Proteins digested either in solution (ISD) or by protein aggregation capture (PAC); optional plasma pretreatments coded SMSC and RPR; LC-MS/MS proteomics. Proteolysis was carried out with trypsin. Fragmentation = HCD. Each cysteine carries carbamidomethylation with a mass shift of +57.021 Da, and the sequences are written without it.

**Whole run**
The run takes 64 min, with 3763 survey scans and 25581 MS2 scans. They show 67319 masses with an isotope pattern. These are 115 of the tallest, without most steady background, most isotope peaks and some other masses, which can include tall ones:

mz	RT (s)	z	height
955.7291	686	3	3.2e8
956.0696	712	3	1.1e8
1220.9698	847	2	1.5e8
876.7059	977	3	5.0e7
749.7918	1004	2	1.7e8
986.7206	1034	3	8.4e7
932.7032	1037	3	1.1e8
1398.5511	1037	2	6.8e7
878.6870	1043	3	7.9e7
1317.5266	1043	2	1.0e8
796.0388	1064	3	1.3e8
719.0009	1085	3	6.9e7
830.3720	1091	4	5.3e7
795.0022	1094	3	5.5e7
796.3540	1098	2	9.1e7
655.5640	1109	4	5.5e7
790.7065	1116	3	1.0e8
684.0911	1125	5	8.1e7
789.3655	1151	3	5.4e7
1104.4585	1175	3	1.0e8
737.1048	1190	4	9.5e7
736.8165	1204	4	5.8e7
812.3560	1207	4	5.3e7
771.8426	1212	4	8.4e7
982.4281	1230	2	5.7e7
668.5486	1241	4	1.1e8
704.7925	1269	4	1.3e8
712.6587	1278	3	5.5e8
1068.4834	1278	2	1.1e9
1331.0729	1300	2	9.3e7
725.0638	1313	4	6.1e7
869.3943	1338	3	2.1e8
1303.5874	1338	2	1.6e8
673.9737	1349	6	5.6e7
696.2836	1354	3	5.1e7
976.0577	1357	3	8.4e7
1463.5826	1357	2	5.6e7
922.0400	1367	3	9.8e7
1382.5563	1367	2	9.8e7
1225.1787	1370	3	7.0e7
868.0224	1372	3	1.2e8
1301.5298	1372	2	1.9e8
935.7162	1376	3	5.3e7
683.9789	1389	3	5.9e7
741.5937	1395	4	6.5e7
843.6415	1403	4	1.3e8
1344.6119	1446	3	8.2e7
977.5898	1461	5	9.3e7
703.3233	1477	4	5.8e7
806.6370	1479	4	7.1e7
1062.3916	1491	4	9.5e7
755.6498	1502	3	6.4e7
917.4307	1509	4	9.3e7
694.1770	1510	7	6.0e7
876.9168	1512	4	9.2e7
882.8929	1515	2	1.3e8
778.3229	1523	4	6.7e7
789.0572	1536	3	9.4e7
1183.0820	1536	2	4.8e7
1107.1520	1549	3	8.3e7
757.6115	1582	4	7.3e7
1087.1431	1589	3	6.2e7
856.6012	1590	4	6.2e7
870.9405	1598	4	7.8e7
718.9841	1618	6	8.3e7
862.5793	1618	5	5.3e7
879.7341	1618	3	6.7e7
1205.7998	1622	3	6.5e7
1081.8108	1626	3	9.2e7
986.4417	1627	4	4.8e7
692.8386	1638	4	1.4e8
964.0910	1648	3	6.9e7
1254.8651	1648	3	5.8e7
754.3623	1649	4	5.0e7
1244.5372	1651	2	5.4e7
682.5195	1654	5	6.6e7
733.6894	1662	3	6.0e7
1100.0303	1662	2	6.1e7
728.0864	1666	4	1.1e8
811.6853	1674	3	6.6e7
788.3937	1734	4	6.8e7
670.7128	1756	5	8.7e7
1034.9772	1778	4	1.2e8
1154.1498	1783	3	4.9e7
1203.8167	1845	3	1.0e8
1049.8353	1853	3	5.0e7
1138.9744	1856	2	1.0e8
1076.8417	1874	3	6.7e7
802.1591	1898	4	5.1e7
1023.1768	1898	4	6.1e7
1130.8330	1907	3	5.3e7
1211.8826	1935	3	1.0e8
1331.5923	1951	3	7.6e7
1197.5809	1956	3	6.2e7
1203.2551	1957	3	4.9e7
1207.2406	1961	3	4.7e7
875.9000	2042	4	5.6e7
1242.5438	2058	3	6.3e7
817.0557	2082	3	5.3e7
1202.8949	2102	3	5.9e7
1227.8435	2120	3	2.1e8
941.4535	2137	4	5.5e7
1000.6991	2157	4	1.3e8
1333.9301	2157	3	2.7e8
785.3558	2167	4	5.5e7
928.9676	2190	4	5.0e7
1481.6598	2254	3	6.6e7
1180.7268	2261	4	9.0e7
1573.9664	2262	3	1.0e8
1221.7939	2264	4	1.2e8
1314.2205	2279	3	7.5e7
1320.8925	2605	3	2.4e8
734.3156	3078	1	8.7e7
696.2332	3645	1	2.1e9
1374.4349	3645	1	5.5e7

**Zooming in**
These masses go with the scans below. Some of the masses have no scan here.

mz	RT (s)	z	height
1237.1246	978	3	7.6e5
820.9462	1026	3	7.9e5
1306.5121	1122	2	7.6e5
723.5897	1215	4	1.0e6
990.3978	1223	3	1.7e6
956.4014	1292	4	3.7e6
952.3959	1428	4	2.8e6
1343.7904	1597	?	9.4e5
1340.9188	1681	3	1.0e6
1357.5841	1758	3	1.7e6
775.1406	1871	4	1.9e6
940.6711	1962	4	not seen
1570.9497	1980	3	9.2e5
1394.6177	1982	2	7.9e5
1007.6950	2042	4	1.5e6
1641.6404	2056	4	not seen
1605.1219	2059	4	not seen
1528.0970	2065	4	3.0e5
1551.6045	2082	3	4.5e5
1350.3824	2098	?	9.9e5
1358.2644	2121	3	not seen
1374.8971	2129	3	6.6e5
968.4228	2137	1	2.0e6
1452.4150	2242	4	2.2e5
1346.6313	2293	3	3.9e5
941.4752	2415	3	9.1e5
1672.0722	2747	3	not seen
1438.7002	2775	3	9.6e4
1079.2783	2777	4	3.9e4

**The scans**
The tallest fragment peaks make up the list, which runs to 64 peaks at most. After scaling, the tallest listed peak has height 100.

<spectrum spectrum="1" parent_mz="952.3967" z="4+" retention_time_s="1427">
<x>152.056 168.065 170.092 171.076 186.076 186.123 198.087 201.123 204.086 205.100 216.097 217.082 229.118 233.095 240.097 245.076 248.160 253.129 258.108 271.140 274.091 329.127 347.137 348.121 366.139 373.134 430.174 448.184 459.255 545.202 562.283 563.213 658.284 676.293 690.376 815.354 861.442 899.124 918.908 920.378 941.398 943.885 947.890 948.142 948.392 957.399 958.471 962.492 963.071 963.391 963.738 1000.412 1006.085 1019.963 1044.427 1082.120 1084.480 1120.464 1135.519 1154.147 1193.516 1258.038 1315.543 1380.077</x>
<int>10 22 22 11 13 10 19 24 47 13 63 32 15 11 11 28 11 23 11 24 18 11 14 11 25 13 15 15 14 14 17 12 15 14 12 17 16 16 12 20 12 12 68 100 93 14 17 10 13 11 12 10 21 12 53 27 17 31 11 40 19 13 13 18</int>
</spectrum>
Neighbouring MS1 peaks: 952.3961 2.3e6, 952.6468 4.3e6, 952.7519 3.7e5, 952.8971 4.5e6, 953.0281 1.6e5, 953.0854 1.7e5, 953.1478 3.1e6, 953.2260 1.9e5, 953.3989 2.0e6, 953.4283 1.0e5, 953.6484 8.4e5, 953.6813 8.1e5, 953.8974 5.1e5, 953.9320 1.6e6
Top candidate: GGTMTDLDEQEDESMETTGKDEDENSTGNKGEQTK, near certain
Fragment annotation: y2 at 248.160; y5 at 562.283; y6 at 690.376; y8 at 861.442; y9 at 962.492; y17++ at 918.908; y19++ at 1019.963; y20++ at 1084.480; y22++ at 1193.516; y23++ at 1258.038; y24++ at 1315.543; y25++ at 1380.077; y26+++ at 963.071; y27+++ at 1006.085; y28+++ at 1044.427; y29+++ at 1082.120; y30+++ at 1120.464; y31+++ at 1154.147; b3 at 216.097; b4 at 347.137; b5 at 448.184; b6 at 563.213; b7 at 676.293; b3-H2O at 198.087; b4-H2O at 329.127; b5-H2O at 430.174; b6-H2O at 545.202; b7-H2O at 658.284; precursor-H2O++++ at 947.890; precursor-NH3++++ at 948.142; int GK at 186.123; int DL-CO at 201.123; int TM-CO at 205.100; int TD at 217.082; int DL at 229.118; int TM at 233.095; int EQ-H2O at 240.097; int DE at 245.076; int EQ at 258.108; int MTD at 348.121; int DEQ at 373.134; precursor-NH3++++ isotope at 948.392

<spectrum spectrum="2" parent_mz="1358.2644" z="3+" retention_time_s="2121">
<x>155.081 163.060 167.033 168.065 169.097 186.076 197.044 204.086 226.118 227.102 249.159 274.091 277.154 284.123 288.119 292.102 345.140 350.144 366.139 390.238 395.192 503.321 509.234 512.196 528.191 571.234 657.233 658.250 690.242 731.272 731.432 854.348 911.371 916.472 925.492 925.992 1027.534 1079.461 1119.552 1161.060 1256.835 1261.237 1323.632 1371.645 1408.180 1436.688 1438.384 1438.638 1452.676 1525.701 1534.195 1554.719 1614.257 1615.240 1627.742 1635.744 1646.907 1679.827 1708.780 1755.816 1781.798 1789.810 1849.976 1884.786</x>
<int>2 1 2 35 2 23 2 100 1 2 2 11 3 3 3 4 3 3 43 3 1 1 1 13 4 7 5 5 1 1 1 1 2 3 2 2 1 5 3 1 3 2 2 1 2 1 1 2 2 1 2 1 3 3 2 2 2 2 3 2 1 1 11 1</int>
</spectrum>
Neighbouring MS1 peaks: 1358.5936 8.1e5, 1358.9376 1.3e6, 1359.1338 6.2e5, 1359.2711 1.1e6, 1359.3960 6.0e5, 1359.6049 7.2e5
Top candidate: YIIILDPAISGN(HexNAc5Hex6Fuc1NeuAc1)ETK with an M+1 precursor, very likely
Fragment annotation: y9 at 916.472; b2 at 277.154; b3 at 390.238; b4 at 503.321; b6 at 731.432; a2 at 249.159; ox HexNAc-2H2O at 168.065; ox HexNAc-H2O at 186.076; ox HexNAc at 204.086; ox NeuAc-H2O at 274.091; ox NeuAc at 292.102; ox HexHexNAc at 366.139; ox HexHexNAcFuc at 512.196; ox Hex2HexNAc at 528.191; ox HexHexNAcNeuAc at 657.233; Y1++ at 925.492; Y0 at 1646.907; Y1 at 1849.976; int PA at 169.097; int DPA at 284.123; int NET at 345.140; Y1++ isotope at 925.992

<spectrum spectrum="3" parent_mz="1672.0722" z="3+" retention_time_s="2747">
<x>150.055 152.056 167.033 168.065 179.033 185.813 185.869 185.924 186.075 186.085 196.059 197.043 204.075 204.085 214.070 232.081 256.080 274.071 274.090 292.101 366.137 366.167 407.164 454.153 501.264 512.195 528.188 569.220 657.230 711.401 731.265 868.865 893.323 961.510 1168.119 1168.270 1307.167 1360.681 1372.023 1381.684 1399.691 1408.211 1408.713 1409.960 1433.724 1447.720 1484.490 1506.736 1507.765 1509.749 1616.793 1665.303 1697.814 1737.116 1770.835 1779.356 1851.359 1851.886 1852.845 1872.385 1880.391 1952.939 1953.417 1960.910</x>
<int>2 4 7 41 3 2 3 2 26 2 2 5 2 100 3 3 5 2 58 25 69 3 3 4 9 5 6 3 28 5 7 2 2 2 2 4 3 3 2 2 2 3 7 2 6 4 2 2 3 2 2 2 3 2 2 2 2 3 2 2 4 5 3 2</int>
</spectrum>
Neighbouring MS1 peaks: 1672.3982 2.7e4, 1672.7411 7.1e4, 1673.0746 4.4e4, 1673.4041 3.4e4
Top candidate: no peptide assigned

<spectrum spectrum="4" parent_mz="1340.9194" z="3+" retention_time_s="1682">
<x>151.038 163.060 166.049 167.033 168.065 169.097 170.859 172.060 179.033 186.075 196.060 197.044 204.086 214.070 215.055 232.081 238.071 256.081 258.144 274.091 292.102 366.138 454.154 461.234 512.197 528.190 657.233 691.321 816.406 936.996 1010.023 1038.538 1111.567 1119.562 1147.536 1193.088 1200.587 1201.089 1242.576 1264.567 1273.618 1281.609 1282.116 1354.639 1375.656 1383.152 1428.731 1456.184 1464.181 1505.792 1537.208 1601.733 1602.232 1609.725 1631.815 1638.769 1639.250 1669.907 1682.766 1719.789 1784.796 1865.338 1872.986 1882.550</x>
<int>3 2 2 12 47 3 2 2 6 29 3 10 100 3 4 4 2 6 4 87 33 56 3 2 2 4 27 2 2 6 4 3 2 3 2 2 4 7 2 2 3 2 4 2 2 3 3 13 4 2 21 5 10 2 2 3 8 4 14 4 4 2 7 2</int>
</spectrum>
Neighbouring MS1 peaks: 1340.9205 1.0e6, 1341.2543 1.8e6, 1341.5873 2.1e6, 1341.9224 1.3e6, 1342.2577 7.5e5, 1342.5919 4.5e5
Top candidate: KIPAIN(HexNAc4Hex5Fuc1NeuAc2)QTITEANEK, very likely
Fragment annotation: y4 at 461.234; y6 at 691.321; y13 at 1428.731; y2-H2O at 258.144; b14-H2O at 1505.792; ox HexNAc-2H2O at 168.065; ox HexNAc-H2O at 186.075; ox HexNAc at 204.086; ox NeuAc-H2O at 274.091; ox NeuAc at 292.102; ox HexHexNAc at 366.138; ox HexHexNAcFuc at 512.197; ox Hex2HexNAc at 528.190; ox HexHexNAcNeuAc at 657.233; Y1++ at 936.996; Y1+Fuc++ at 1010.023; Y2++ at 1038.538; Y2+Fuc++ at 1111.567; Y3++ at 1119.562; Y4++ at 1200.587; Y5++ at 1281.609; Y0 at 1669.907; Y1 at 1872.986; int PA at 169.097; Y4++ isotope at 1201.089; Y5++ isotope at 1282.116

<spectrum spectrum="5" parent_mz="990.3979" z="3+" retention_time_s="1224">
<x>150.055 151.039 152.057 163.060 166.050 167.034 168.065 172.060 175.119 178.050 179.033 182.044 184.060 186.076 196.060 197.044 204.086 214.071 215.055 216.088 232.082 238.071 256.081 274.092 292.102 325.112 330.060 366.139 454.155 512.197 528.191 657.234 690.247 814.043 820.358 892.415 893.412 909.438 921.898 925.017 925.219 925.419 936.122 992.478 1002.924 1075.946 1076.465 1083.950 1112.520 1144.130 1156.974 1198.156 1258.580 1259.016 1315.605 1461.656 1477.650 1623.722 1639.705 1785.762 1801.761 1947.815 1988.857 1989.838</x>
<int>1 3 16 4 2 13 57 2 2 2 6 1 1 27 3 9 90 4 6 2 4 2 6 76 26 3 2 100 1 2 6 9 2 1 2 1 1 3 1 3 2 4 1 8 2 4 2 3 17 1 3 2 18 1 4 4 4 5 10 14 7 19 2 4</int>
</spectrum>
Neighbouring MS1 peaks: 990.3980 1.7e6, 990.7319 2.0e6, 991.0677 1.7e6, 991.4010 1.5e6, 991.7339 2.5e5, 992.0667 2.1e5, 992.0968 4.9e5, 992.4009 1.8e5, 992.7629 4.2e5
Top candidate: unassigned

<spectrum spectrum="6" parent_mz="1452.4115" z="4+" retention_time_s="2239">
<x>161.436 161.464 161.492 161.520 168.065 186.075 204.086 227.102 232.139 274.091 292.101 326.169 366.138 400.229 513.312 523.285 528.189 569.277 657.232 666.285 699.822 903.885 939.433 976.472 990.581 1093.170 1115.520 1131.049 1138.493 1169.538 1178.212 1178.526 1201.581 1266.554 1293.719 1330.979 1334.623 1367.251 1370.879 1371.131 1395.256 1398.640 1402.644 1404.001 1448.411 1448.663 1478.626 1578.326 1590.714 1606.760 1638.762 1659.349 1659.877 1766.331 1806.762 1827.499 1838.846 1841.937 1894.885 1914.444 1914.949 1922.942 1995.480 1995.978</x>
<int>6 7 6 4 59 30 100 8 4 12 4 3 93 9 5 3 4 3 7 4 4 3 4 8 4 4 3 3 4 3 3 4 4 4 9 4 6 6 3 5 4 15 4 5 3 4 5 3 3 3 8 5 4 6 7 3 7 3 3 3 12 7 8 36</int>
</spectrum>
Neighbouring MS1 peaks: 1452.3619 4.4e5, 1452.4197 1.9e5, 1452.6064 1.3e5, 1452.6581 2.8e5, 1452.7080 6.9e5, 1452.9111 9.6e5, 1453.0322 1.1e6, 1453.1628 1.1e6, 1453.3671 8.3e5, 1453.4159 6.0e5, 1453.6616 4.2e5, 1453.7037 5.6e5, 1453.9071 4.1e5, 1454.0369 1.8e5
Top candidate: none found

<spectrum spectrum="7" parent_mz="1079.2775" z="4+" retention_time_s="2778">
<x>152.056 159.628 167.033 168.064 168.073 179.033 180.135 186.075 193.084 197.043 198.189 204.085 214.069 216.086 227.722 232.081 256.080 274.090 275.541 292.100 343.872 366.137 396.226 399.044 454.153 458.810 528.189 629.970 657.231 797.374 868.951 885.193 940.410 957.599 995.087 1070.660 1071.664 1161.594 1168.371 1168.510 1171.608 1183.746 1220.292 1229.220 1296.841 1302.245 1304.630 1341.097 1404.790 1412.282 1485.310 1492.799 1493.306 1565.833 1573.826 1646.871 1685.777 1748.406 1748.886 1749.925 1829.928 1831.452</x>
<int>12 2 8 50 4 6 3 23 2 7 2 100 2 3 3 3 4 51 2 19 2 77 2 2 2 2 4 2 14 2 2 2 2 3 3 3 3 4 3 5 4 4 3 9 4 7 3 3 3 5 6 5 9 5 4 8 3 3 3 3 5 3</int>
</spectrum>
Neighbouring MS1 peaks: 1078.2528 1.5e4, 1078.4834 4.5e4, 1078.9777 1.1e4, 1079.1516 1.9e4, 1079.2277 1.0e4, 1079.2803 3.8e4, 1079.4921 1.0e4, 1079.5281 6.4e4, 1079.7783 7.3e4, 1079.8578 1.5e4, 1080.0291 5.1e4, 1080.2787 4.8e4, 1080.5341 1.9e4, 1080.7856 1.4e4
Top candidate: APLGGVILVHLIIPGLN(HexNAc4Hex5Fuc1NeuAc1)ETTVK, very likely
Fragment annotation: b5 at 396.226; b10 at 957.599; b11 at 1070.660; b12 at 1183.746; b13 at 1296.841; ox HexNAc-2H2O at 168.064; ox HexNAc-H2O at 186.075; ox HexNAc at 204.085; ox NeuAc-H2O at 274.090; ox NeuAc at 292.100; ox HexHexNAc at 366.137; ox Hex2HexNAc at 528.189; ox HexHexNAcNeuAc at 657.231; Y1++ at 1229.220; Y1+Fuc++ at 1302.245; Y4++ at 1492.799; Y5++ at 1573.826; b11 isotope at 1071.664; Y4++ isotope at 1493.306

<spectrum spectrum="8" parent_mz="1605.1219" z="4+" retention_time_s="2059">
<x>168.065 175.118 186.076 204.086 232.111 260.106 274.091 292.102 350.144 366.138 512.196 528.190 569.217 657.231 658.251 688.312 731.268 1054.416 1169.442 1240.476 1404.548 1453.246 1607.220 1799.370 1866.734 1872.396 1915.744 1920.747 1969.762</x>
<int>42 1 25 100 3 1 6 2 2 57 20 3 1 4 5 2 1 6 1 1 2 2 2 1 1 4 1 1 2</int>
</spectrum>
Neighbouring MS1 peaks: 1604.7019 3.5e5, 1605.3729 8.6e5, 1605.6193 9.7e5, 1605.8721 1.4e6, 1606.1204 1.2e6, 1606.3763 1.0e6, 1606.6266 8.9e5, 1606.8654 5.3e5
Top candidate: no peptide assigned

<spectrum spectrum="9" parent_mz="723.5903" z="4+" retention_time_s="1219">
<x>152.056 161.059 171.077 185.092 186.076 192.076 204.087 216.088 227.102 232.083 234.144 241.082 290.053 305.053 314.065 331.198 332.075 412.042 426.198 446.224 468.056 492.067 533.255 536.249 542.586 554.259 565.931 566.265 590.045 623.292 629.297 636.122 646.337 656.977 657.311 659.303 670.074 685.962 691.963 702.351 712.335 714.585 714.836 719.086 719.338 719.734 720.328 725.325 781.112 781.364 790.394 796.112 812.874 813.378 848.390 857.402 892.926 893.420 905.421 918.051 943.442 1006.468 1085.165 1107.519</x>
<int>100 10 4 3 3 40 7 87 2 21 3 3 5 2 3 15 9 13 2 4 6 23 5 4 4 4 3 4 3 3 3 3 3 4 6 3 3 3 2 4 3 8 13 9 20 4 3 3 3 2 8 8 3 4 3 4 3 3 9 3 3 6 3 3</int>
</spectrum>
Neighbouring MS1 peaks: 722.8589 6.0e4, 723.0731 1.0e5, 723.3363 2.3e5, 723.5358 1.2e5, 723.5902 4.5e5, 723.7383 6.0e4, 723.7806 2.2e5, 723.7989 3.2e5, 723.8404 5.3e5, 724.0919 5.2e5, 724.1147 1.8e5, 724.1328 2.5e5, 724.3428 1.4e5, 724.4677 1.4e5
Top candidate: EEGKQQEKPEGAETTAATTN(deam)GSLSDPSK, very likely
Fragment annotation: y2 at 234.144; y3 at 331.198; y4 at 446.224; y5 at 533.255; y6 at 646.337; y8 at 790.394; y9 at 905.421; y10 at 1006.468; y11 at 1107.519; y11++ at 554.259; b16++ at 857.402; b17++ at 892.926; b18++ at 943.442; b18+++ at 629.297; b21+++ at 720.328; b2-H2O at 241.082; b4-H2O at 426.198; b15-H2O++ at 812.874; b16-H2O++ at 848.390; precursor-H2O++++ at 719.086; precursor-NH3++++ at 719.338; b15-H2O++ isotope at 813.378; b17++ isotope at 893.420

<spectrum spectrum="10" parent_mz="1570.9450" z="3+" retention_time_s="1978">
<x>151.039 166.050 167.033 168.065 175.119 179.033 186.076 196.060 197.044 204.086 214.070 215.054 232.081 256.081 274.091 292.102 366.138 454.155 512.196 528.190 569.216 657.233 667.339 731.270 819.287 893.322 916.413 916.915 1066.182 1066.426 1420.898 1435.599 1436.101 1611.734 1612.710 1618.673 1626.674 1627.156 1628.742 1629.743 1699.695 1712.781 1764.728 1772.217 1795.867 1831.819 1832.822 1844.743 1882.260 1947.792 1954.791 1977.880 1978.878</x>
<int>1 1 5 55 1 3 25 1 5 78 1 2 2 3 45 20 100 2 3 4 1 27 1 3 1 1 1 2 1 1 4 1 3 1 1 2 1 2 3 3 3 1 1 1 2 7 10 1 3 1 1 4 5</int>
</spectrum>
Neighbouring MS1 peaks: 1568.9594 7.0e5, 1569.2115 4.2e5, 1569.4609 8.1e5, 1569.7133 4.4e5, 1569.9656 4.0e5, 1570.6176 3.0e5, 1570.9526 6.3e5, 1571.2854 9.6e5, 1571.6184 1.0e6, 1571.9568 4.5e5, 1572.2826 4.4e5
Top candidate: not identified

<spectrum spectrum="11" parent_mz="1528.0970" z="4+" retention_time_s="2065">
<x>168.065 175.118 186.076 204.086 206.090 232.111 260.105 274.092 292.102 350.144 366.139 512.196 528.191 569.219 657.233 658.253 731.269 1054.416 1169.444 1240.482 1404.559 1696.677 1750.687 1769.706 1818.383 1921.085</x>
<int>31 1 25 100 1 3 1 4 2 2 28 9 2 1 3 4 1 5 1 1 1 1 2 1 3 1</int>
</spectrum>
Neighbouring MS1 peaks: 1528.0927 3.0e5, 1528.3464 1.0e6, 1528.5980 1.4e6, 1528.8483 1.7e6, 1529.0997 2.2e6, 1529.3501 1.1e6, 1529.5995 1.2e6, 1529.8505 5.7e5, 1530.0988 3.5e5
Top candidate: not identified

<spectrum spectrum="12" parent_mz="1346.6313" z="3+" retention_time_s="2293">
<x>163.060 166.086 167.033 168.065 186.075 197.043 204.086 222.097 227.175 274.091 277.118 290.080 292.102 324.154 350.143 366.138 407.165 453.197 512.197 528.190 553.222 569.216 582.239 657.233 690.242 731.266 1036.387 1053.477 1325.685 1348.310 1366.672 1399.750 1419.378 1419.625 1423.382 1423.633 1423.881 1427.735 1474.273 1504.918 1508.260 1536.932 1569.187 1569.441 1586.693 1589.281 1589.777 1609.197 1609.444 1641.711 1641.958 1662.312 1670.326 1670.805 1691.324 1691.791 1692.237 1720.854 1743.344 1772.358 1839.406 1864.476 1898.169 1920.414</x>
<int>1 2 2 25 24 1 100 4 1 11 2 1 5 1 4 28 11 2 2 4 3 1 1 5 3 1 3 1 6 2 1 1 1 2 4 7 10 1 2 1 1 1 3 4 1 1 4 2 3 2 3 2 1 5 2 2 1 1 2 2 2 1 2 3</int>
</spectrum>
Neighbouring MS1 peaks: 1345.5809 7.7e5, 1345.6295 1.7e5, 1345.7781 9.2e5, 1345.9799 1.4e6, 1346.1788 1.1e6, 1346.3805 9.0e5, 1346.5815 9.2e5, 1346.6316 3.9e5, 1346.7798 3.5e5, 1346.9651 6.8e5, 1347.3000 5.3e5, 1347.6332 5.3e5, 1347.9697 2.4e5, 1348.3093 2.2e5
Top candidate: not identified

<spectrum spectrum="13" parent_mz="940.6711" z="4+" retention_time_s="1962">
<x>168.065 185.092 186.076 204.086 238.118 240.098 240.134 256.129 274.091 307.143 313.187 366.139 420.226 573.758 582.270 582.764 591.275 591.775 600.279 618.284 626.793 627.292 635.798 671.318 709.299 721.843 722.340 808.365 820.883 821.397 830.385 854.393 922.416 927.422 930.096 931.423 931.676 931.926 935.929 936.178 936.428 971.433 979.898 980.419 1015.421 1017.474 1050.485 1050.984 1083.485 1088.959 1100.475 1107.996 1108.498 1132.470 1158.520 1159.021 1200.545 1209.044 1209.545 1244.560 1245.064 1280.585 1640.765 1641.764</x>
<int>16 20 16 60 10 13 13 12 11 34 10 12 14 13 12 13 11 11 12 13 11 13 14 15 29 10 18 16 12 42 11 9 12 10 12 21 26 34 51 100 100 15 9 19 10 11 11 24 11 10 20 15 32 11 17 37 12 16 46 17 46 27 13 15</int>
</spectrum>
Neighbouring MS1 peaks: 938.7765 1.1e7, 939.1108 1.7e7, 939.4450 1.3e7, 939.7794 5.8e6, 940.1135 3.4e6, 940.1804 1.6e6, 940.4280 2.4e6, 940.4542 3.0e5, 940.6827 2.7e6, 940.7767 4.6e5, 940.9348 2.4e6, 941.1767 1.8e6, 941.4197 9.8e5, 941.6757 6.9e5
Top candidate: KYSDVEVPASVTGYSFAS(ph)DGDSGTCSPLRHSFQK, long shot; or KYSDVEVPASVTGYSFASDGDSGTCS(ph)PLRHSFQK, long shot; or KYSDVEVPASVTGYSFASDGDSGTCSPLRHS(ph)FQK, long shot; or KYSDVEVPASVTGYSFASDGDS(ph)GTCSPLRHSFQK, long shot
Fragment annotation for the first candidate: y17++ at 979.898; y18++ at 1015.421; y19++ at 1088.959; y20++ at 1132.470; y27+++ at 980.419; b6 at 722.340; b7 at 821.397; y15-NH3++ at 830.385; y20-H3PO4++ at 1083.485; b18-H3PO4++ at 935.929; precursor-H2O++++ at 936.178; precursor-NH3++++ at 936.428; int PAS-H2O at 238.118; int PAS at 256.129

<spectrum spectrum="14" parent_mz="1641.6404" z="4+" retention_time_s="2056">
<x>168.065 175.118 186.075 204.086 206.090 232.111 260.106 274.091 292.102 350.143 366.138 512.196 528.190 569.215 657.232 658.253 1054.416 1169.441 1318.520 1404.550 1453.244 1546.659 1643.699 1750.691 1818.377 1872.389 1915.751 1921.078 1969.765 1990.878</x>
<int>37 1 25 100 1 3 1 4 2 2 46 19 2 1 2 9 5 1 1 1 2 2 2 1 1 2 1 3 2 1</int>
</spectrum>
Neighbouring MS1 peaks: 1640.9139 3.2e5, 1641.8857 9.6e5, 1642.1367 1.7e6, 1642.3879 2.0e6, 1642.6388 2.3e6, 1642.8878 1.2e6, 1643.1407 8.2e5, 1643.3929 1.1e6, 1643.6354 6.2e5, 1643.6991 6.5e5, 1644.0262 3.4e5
Top candidate: unidentified

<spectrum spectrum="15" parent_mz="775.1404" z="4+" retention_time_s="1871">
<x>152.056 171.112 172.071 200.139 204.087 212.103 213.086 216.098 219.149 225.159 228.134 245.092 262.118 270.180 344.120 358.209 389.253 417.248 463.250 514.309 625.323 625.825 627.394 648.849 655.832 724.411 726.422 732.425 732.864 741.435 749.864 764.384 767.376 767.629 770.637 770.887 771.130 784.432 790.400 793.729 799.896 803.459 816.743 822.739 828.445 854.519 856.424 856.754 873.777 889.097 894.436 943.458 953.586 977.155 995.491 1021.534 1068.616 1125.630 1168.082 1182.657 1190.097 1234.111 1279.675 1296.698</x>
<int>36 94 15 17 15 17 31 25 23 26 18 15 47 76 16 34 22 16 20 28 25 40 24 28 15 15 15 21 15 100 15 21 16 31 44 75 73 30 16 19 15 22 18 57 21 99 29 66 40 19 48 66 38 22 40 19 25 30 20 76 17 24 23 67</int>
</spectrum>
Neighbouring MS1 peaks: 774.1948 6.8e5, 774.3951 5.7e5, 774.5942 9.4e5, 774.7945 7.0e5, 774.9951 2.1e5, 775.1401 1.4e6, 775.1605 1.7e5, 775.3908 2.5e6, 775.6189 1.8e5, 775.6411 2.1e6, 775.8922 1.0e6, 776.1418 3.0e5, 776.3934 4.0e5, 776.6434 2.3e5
Top candidate: IGVFNTSGGSHSGQNSGTLNGGDVINLRPNK, near certain
Fragment annotation: y3 at 358.209; y4 at 514.309; y5 at 627.394; y6 at 741.435; y7 at 854.519; y8 at 953.586; y9 at 1068.616; y10 at 1125.630; y11 at 1182.657; y12 at 1296.698; y12++ at 648.849; y15++ at 784.432; y24++ at 1190.097; y24+++ at 793.729; y25+++ at 822.739; y26+++ at 856.424; y27+++ at 894.436; y28+++ at 943.458; y30+++ at 995.491; b2 at 171.112; b3 at 270.180; b4 at 417.248; y6-NH3 at 724.411; y12-NH3 at 1279.675; a4 at 389.253; precursor-H2O++++ at 770.637; precursor-NH3++++ at 770.887; int NG at 172.071; int LN-CO at 200.139; int PN at 212.103; int NT at 216.098; int LN at 228.134; int FN at 262.118; int NGGD at 344.120; precursor-NH3++++ isotope at 771.130; y26+++ isotope at 856.754

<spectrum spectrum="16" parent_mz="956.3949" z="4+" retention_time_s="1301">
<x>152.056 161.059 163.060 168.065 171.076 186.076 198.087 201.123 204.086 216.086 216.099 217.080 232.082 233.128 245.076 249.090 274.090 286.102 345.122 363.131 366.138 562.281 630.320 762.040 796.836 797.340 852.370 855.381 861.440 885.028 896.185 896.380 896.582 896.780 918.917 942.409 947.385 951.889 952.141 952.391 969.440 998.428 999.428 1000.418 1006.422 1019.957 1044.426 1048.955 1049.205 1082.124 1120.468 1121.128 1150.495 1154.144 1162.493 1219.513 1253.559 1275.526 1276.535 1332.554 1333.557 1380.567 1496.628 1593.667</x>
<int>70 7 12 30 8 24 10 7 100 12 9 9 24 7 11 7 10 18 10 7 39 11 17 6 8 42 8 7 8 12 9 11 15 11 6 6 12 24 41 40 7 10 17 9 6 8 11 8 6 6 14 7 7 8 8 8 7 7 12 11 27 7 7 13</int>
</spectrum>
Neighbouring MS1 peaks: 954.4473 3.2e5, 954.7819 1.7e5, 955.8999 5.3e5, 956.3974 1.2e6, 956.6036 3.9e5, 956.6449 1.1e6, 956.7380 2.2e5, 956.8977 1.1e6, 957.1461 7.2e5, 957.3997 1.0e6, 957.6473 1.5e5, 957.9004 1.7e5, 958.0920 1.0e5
Compared with scan 1, the neutral mass is about 15.99 Da heavier. Recurring here: scan 1's y5, y8, y17++, y19++, y28+++, y29+++, y30+++ and y31+++. Shifted by that mass: scan 1's b4 to 363.131.
Top candidate: GGTM(ox)TDLDEQEDESMETTGKDEDENSTGNKGEQTK, very likely
Fragment annotation: y5 at 562.281; y8 at 861.440; y17++ at 918.917; y18++ at 969.440; y19++ at 1019.957; y28+++ at 1044.426; y29+++ at 1082.124; y30+++ at 1120.468; y31+++ at 1154.144; b3 at 216.099; b4 at 363.131; b3-H2O at 198.087; b4-H2O at 345.122; b10-CH4SO at 1000.418; precursor-H2O++++ at 951.889; precursor-NH3++++ at 952.141; precursor-NH3++++ isotope at 952.391

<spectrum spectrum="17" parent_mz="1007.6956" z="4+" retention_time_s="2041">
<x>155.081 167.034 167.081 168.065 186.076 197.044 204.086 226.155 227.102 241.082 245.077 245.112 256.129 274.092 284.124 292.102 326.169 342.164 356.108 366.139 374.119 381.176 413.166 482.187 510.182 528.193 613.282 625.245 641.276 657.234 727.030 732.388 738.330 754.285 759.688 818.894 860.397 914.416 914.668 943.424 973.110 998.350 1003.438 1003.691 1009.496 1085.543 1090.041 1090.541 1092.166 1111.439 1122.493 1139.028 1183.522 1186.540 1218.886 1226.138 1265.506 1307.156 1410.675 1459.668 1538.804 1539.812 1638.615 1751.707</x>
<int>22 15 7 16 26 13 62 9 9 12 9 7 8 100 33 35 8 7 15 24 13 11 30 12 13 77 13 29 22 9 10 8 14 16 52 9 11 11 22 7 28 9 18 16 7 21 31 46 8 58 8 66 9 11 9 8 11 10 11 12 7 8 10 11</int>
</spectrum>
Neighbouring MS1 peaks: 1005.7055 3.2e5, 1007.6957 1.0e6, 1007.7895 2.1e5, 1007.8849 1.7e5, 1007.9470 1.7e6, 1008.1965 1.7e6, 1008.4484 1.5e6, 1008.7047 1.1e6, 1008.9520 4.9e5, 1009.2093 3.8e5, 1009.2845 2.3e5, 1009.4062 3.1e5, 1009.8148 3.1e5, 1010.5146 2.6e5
Top candidate: EEDPPGEEDLPGEEDLPGEEDLPEVKPKSEEEGS(ph)LK, toss-up; or EEDPPGEEDLPGEEDLPGEEDLPEVKPKS(ph)EEEGSLK, long shot
Fragment annotation for the first candidate: y10 at 1183.522; y12 at 1410.675; y14++ at 818.894; y20++ at 1139.028; y20+++ at 759.688; y26+++ at 973.110; y29+++ at 1092.166; y32+++ at 1186.540; y33+++ at 1218.886; y33++++ at 914.416; b3 at 374.119; b6 at 625.245; b7 at 754.285; b9 at 998.350; b10 at 1111.439; b12 at 1265.506; b15 at 1638.615; b16 at 1751.707; y8-H3PO4 at 860.397; y10-H3PO4 at 1085.543; y14-H3PO4 at 1538.804; y20-H3PO4++ at 1090.041; b2-H2O at 241.082; b3-H2O at 356.108; precursor-NH3++++ at 1003.438; int PGE at 284.124; int DLP at 326.169; int PPGE at 381.176; int PGEE at 413.166; int PGEED at 528.193; int PGEEDL at 641.276; y33++++ isotope at 914.668; precursor-NH3++++ isotope at 1003.691; y20-H3PO4++ isotope at 1090.541; y14-H3PO4 isotope at 1539.812

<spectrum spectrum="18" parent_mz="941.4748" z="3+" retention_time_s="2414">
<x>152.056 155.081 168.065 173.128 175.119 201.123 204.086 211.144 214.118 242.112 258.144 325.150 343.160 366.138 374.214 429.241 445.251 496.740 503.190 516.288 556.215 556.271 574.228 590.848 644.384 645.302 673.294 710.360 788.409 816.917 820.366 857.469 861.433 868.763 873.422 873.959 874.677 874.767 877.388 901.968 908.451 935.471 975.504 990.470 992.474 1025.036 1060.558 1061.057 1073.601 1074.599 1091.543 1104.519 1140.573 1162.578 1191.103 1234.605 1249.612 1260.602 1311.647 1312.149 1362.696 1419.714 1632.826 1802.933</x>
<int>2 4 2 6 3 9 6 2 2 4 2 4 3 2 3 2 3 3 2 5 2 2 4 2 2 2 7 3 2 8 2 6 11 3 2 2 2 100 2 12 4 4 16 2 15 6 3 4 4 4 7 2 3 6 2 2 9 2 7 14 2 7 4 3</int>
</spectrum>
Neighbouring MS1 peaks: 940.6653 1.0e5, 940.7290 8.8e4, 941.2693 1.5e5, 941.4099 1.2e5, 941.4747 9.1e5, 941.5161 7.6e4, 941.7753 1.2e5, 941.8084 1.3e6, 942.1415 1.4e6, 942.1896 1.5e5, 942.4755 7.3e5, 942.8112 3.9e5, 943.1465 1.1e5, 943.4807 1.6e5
Top candidate: VTPGSTCAVFGLGGVGLSAVMGCKAAGAAR, near certain
Fragment annotation: y1 at 175.119; y4 at 374.214; y5 at 445.251; y6 at 516.288; y7 at 644.384; y9 at 861.433; y10 at 992.474; y10++ at 496.740; y11 at 1091.543; y12 at 1162.578; y13 at 1249.612; y14 at 1362.696; y15 at 1419.714; y15++ at 710.360; y17++ at 788.409; y18 at 1632.826; y18++ at 816.917; y20 at 1802.933; y20++ at 901.968; y21++ at 975.504; y22++ at 1025.036; y23++ at 1060.558; y24++ at 1140.573; y25++ at 1191.103; y26++ at 1234.605; y28++ at 1311.647; y28+++ at 874.767; y29+++ at 908.451; b2 at 201.123; a2 at 173.128; precursor-H2O+++ at 935.471; int PG at 155.081; int GGV at 214.118; int PGS at 242.112; int GLS at 258.144; int TPGS at 343.160; int PGSTC at 503.190; int PGSTCA at 574.228; y23++ isotope at 1061.057; y28++ isotope at 1312.149

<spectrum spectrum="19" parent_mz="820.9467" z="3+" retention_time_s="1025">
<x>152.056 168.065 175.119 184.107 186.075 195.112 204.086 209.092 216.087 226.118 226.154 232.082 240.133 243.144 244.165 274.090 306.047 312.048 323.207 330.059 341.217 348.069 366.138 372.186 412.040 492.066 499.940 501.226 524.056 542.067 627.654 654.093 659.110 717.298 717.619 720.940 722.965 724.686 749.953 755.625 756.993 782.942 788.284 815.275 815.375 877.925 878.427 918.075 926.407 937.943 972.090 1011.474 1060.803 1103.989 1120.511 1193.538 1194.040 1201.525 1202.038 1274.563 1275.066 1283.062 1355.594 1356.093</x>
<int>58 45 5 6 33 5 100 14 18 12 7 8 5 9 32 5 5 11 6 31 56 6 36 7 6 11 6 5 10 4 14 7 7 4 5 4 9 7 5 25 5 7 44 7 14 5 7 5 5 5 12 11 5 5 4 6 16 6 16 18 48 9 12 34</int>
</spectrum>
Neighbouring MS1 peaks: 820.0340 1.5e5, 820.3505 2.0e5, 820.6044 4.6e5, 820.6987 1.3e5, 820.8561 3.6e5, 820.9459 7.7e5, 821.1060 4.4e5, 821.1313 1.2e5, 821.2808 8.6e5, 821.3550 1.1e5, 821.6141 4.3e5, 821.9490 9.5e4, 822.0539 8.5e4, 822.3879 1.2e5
Top candidate: NKEES(ph)S(ph)DDEDKES(ph)EEEPPK, likely
Fragment annotation: y2 at 244.165; y3 at 341.217; b2 at 243.144; b3 at 372.186; b4 at 501.226; b16++ at 1060.803; y2-H2O at 226.154; y3-H2O at 323.207; y8-H3PO4 at 926.407; b2-NH3 at 226.118; precursor-H3PO4+++ at 788.284; precursor-NH3+++ at 815.275

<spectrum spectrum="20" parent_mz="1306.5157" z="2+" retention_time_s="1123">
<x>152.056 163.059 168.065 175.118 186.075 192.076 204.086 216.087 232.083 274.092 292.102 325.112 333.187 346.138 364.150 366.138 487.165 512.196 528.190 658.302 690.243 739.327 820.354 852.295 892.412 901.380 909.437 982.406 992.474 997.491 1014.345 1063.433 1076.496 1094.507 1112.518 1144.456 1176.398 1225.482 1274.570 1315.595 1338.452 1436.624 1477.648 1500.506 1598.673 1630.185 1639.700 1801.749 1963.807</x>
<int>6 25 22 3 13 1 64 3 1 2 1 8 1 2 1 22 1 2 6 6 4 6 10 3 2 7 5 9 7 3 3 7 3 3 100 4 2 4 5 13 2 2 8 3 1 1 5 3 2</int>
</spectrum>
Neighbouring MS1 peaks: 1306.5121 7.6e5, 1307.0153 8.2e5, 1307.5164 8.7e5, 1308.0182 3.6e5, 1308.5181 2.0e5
Top candidate: DTFVNASR carrying about 1703 Da of N-glycan of unsettled composition, very likely
Fragment annotation: y1 at 175.118; y3 at 333.187; b3 at 364.150; b3-H2O at 346.138; ox HexNAc-2H2O at 168.065; ox HexNAc-H2O at 186.075; ox HexNAc at 204.086; ox HexHexNAc at 366.138; ox Hex2HexNAc at 528.190; Y2++ at 658.302; Y3++ at 739.327; Y4++ at 820.354; Y5++ at 901.380; Y0 at 909.437; Y1 at 1112.518; Y2 at 1315.595; Y3 at 1477.648; Y4 at 1639.700; Y5 at 1801.749

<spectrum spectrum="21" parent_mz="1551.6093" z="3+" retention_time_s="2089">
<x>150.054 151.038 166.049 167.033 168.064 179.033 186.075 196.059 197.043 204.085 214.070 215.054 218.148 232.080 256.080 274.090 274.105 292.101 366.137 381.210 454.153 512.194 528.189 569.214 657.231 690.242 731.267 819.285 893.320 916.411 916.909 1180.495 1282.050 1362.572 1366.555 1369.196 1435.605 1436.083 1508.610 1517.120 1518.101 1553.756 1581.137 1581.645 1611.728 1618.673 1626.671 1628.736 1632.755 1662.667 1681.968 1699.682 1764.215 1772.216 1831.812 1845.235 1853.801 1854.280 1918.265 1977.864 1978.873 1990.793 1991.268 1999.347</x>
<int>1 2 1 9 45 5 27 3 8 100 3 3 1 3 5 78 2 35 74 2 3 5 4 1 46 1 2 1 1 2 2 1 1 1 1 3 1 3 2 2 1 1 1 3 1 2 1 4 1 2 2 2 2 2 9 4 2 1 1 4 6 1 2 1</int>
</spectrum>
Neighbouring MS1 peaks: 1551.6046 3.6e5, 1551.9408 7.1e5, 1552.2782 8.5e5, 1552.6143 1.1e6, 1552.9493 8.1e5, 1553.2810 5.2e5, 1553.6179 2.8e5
Top candidate: none found

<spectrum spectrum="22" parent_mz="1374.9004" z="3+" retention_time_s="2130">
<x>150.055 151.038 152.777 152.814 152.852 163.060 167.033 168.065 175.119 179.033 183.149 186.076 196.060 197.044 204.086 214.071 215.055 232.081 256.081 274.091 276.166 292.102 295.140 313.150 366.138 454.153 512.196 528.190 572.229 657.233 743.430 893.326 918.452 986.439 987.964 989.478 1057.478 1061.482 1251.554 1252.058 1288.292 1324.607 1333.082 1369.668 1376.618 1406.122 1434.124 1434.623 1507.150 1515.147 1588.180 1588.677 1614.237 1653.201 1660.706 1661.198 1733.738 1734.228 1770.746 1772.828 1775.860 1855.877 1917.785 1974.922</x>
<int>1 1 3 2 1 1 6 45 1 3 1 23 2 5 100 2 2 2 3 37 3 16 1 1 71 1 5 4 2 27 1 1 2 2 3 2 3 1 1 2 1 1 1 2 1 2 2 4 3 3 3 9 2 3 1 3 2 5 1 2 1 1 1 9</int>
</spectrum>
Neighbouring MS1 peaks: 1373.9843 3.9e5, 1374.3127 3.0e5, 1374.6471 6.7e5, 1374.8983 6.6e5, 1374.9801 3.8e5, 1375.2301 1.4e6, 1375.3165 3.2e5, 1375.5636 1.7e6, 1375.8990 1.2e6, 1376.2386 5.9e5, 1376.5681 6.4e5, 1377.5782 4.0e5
Top candidate: VCQDCPLLAPLN(HexNAc4Hex5Fuc1NeuAc2)DTR, very likely
Fragment annotation: y1 at 175.119; y2 at 276.166; b8 at 986.439; b9 at 1057.478; ox HexNAc-2H2O at 168.065; ox HexNAc-H2O at 186.076; ox HexNAc at 204.086; ox NeuAc-H2O at 274.091; ox NeuAc at 292.102; ox HexHexNAc at 366.138; ox HexHexNAcFuc at 512.196; ox Hex2HexNAc at 528.190; ox HexHexNAcNeuAc at 657.233; Y1++ at 987.964; Y4++ at 1251.554; Y1 at 1974.922; Y4++ isotope at 1252.058

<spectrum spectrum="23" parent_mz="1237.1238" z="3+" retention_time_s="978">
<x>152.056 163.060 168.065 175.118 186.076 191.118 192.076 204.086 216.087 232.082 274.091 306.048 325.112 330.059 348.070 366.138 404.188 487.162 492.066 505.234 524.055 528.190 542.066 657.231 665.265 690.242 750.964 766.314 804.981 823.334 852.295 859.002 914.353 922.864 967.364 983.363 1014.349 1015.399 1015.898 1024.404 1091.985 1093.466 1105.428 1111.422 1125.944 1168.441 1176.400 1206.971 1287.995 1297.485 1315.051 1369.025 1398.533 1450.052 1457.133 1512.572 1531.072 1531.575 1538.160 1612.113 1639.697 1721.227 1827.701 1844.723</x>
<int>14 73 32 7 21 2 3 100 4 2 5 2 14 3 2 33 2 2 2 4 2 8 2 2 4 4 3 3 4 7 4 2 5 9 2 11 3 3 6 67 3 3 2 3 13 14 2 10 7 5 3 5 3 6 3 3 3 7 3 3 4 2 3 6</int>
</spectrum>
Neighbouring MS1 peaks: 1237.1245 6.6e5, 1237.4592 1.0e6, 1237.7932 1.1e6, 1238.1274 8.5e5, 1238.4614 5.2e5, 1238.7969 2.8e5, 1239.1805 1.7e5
Top candidate: FANNTEGQCGTCTNDR, glycosylated (about 1865 Da of glycan, composition uncertain), very likely
Fragment annotation: y1 at 175.118; y3 at 404.188; y4 at 505.234; y5 at 665.265; y6 at 766.314; y7 at 823.334; y8 at 983.363; y9 at 1111.422; y10 at 1168.441; y11 at 1297.485; y12 at 1398.533; y13 at 1512.572; a2 at 191.118; ox HexNAc-2H2O at 168.065; ox HexNAc-H2O at 186.076; ox HexNAc at 204.086; ox HexHexNAc at 366.138; ox Hex2HexNAc at 528.190; Y2+++ at 750.964; Y3+++ at 804.981; Y4+++ at 859.002; Y0++ at 922.864; Y1++ at 1024.404; Y2++ at 1125.944; Y3++ at 1206.971; Y4++ at 1287.995; Y5++ at 1369.025; Y0 at 1844.723

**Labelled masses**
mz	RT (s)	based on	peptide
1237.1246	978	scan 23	FANNTEGQCGTCTNDR with an N-glycan of about 1865 Da, composition not settled
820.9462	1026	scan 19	NKEES(ph)S(ph)DDEDKES(ph)EEEPPK (uncertain)
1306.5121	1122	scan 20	DTFVNASR, glycosylated (about 1703 Da of glycan, composition uncertain)
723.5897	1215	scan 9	EEGKQQEKPEGAETTAATTN(deam)GSLSDPSK
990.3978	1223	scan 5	unlabelled
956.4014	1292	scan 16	GGTM(ox)TDLDEQEDESMETTGKDEDENSTGNKGEQTK
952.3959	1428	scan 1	GGTMTDLDEQEDESMETTGKDEDENSTGNKGEQTK
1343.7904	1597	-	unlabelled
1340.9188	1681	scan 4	KIPAIN(HexNAc4Hex5Fuc1NeuAc2)QTITEANEK
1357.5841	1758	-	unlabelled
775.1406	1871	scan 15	IGVFNTSGGSHSGQNSGTLNGGDVINLRPNK
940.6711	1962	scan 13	KYSDVEVPASVTGYSFAS(ph)DGDSGTCSPLRHSFQK (only a guess)
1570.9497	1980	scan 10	unlabelled
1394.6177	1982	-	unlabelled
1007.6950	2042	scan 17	EEDPPGEEDLPGEEDLPGEEDLPEVKPKSEEEGS(ph)LK (only a guess)
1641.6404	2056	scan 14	unlabelled
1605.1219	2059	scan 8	unlabelled
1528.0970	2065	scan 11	unlabelled
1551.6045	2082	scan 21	unlabelled
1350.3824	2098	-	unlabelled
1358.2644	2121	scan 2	YIIILDPAISGN(HexNAc5Hex6Fuc1NeuAc1)ETK with an M+1 precursor
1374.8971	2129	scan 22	VCQDCPLLAPLN(HexNAc4Hex5Fuc1NeuAc2)DTR
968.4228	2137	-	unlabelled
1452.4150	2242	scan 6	unlabelled
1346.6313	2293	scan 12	unlabelled
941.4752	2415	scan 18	VTPGSTCAVFGLGGVGLSAVMGCKAAGAAR
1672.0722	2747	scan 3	unlabelled
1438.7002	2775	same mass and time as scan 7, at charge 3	APLGGVILVHLIIPGLN(HexNAc4Hex5Fuc1NeuAc1)ETTVK
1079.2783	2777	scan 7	APLGGVILVHLIIPGLN(HexNAc4Hex5Fuc1NeuAc1)ETTVK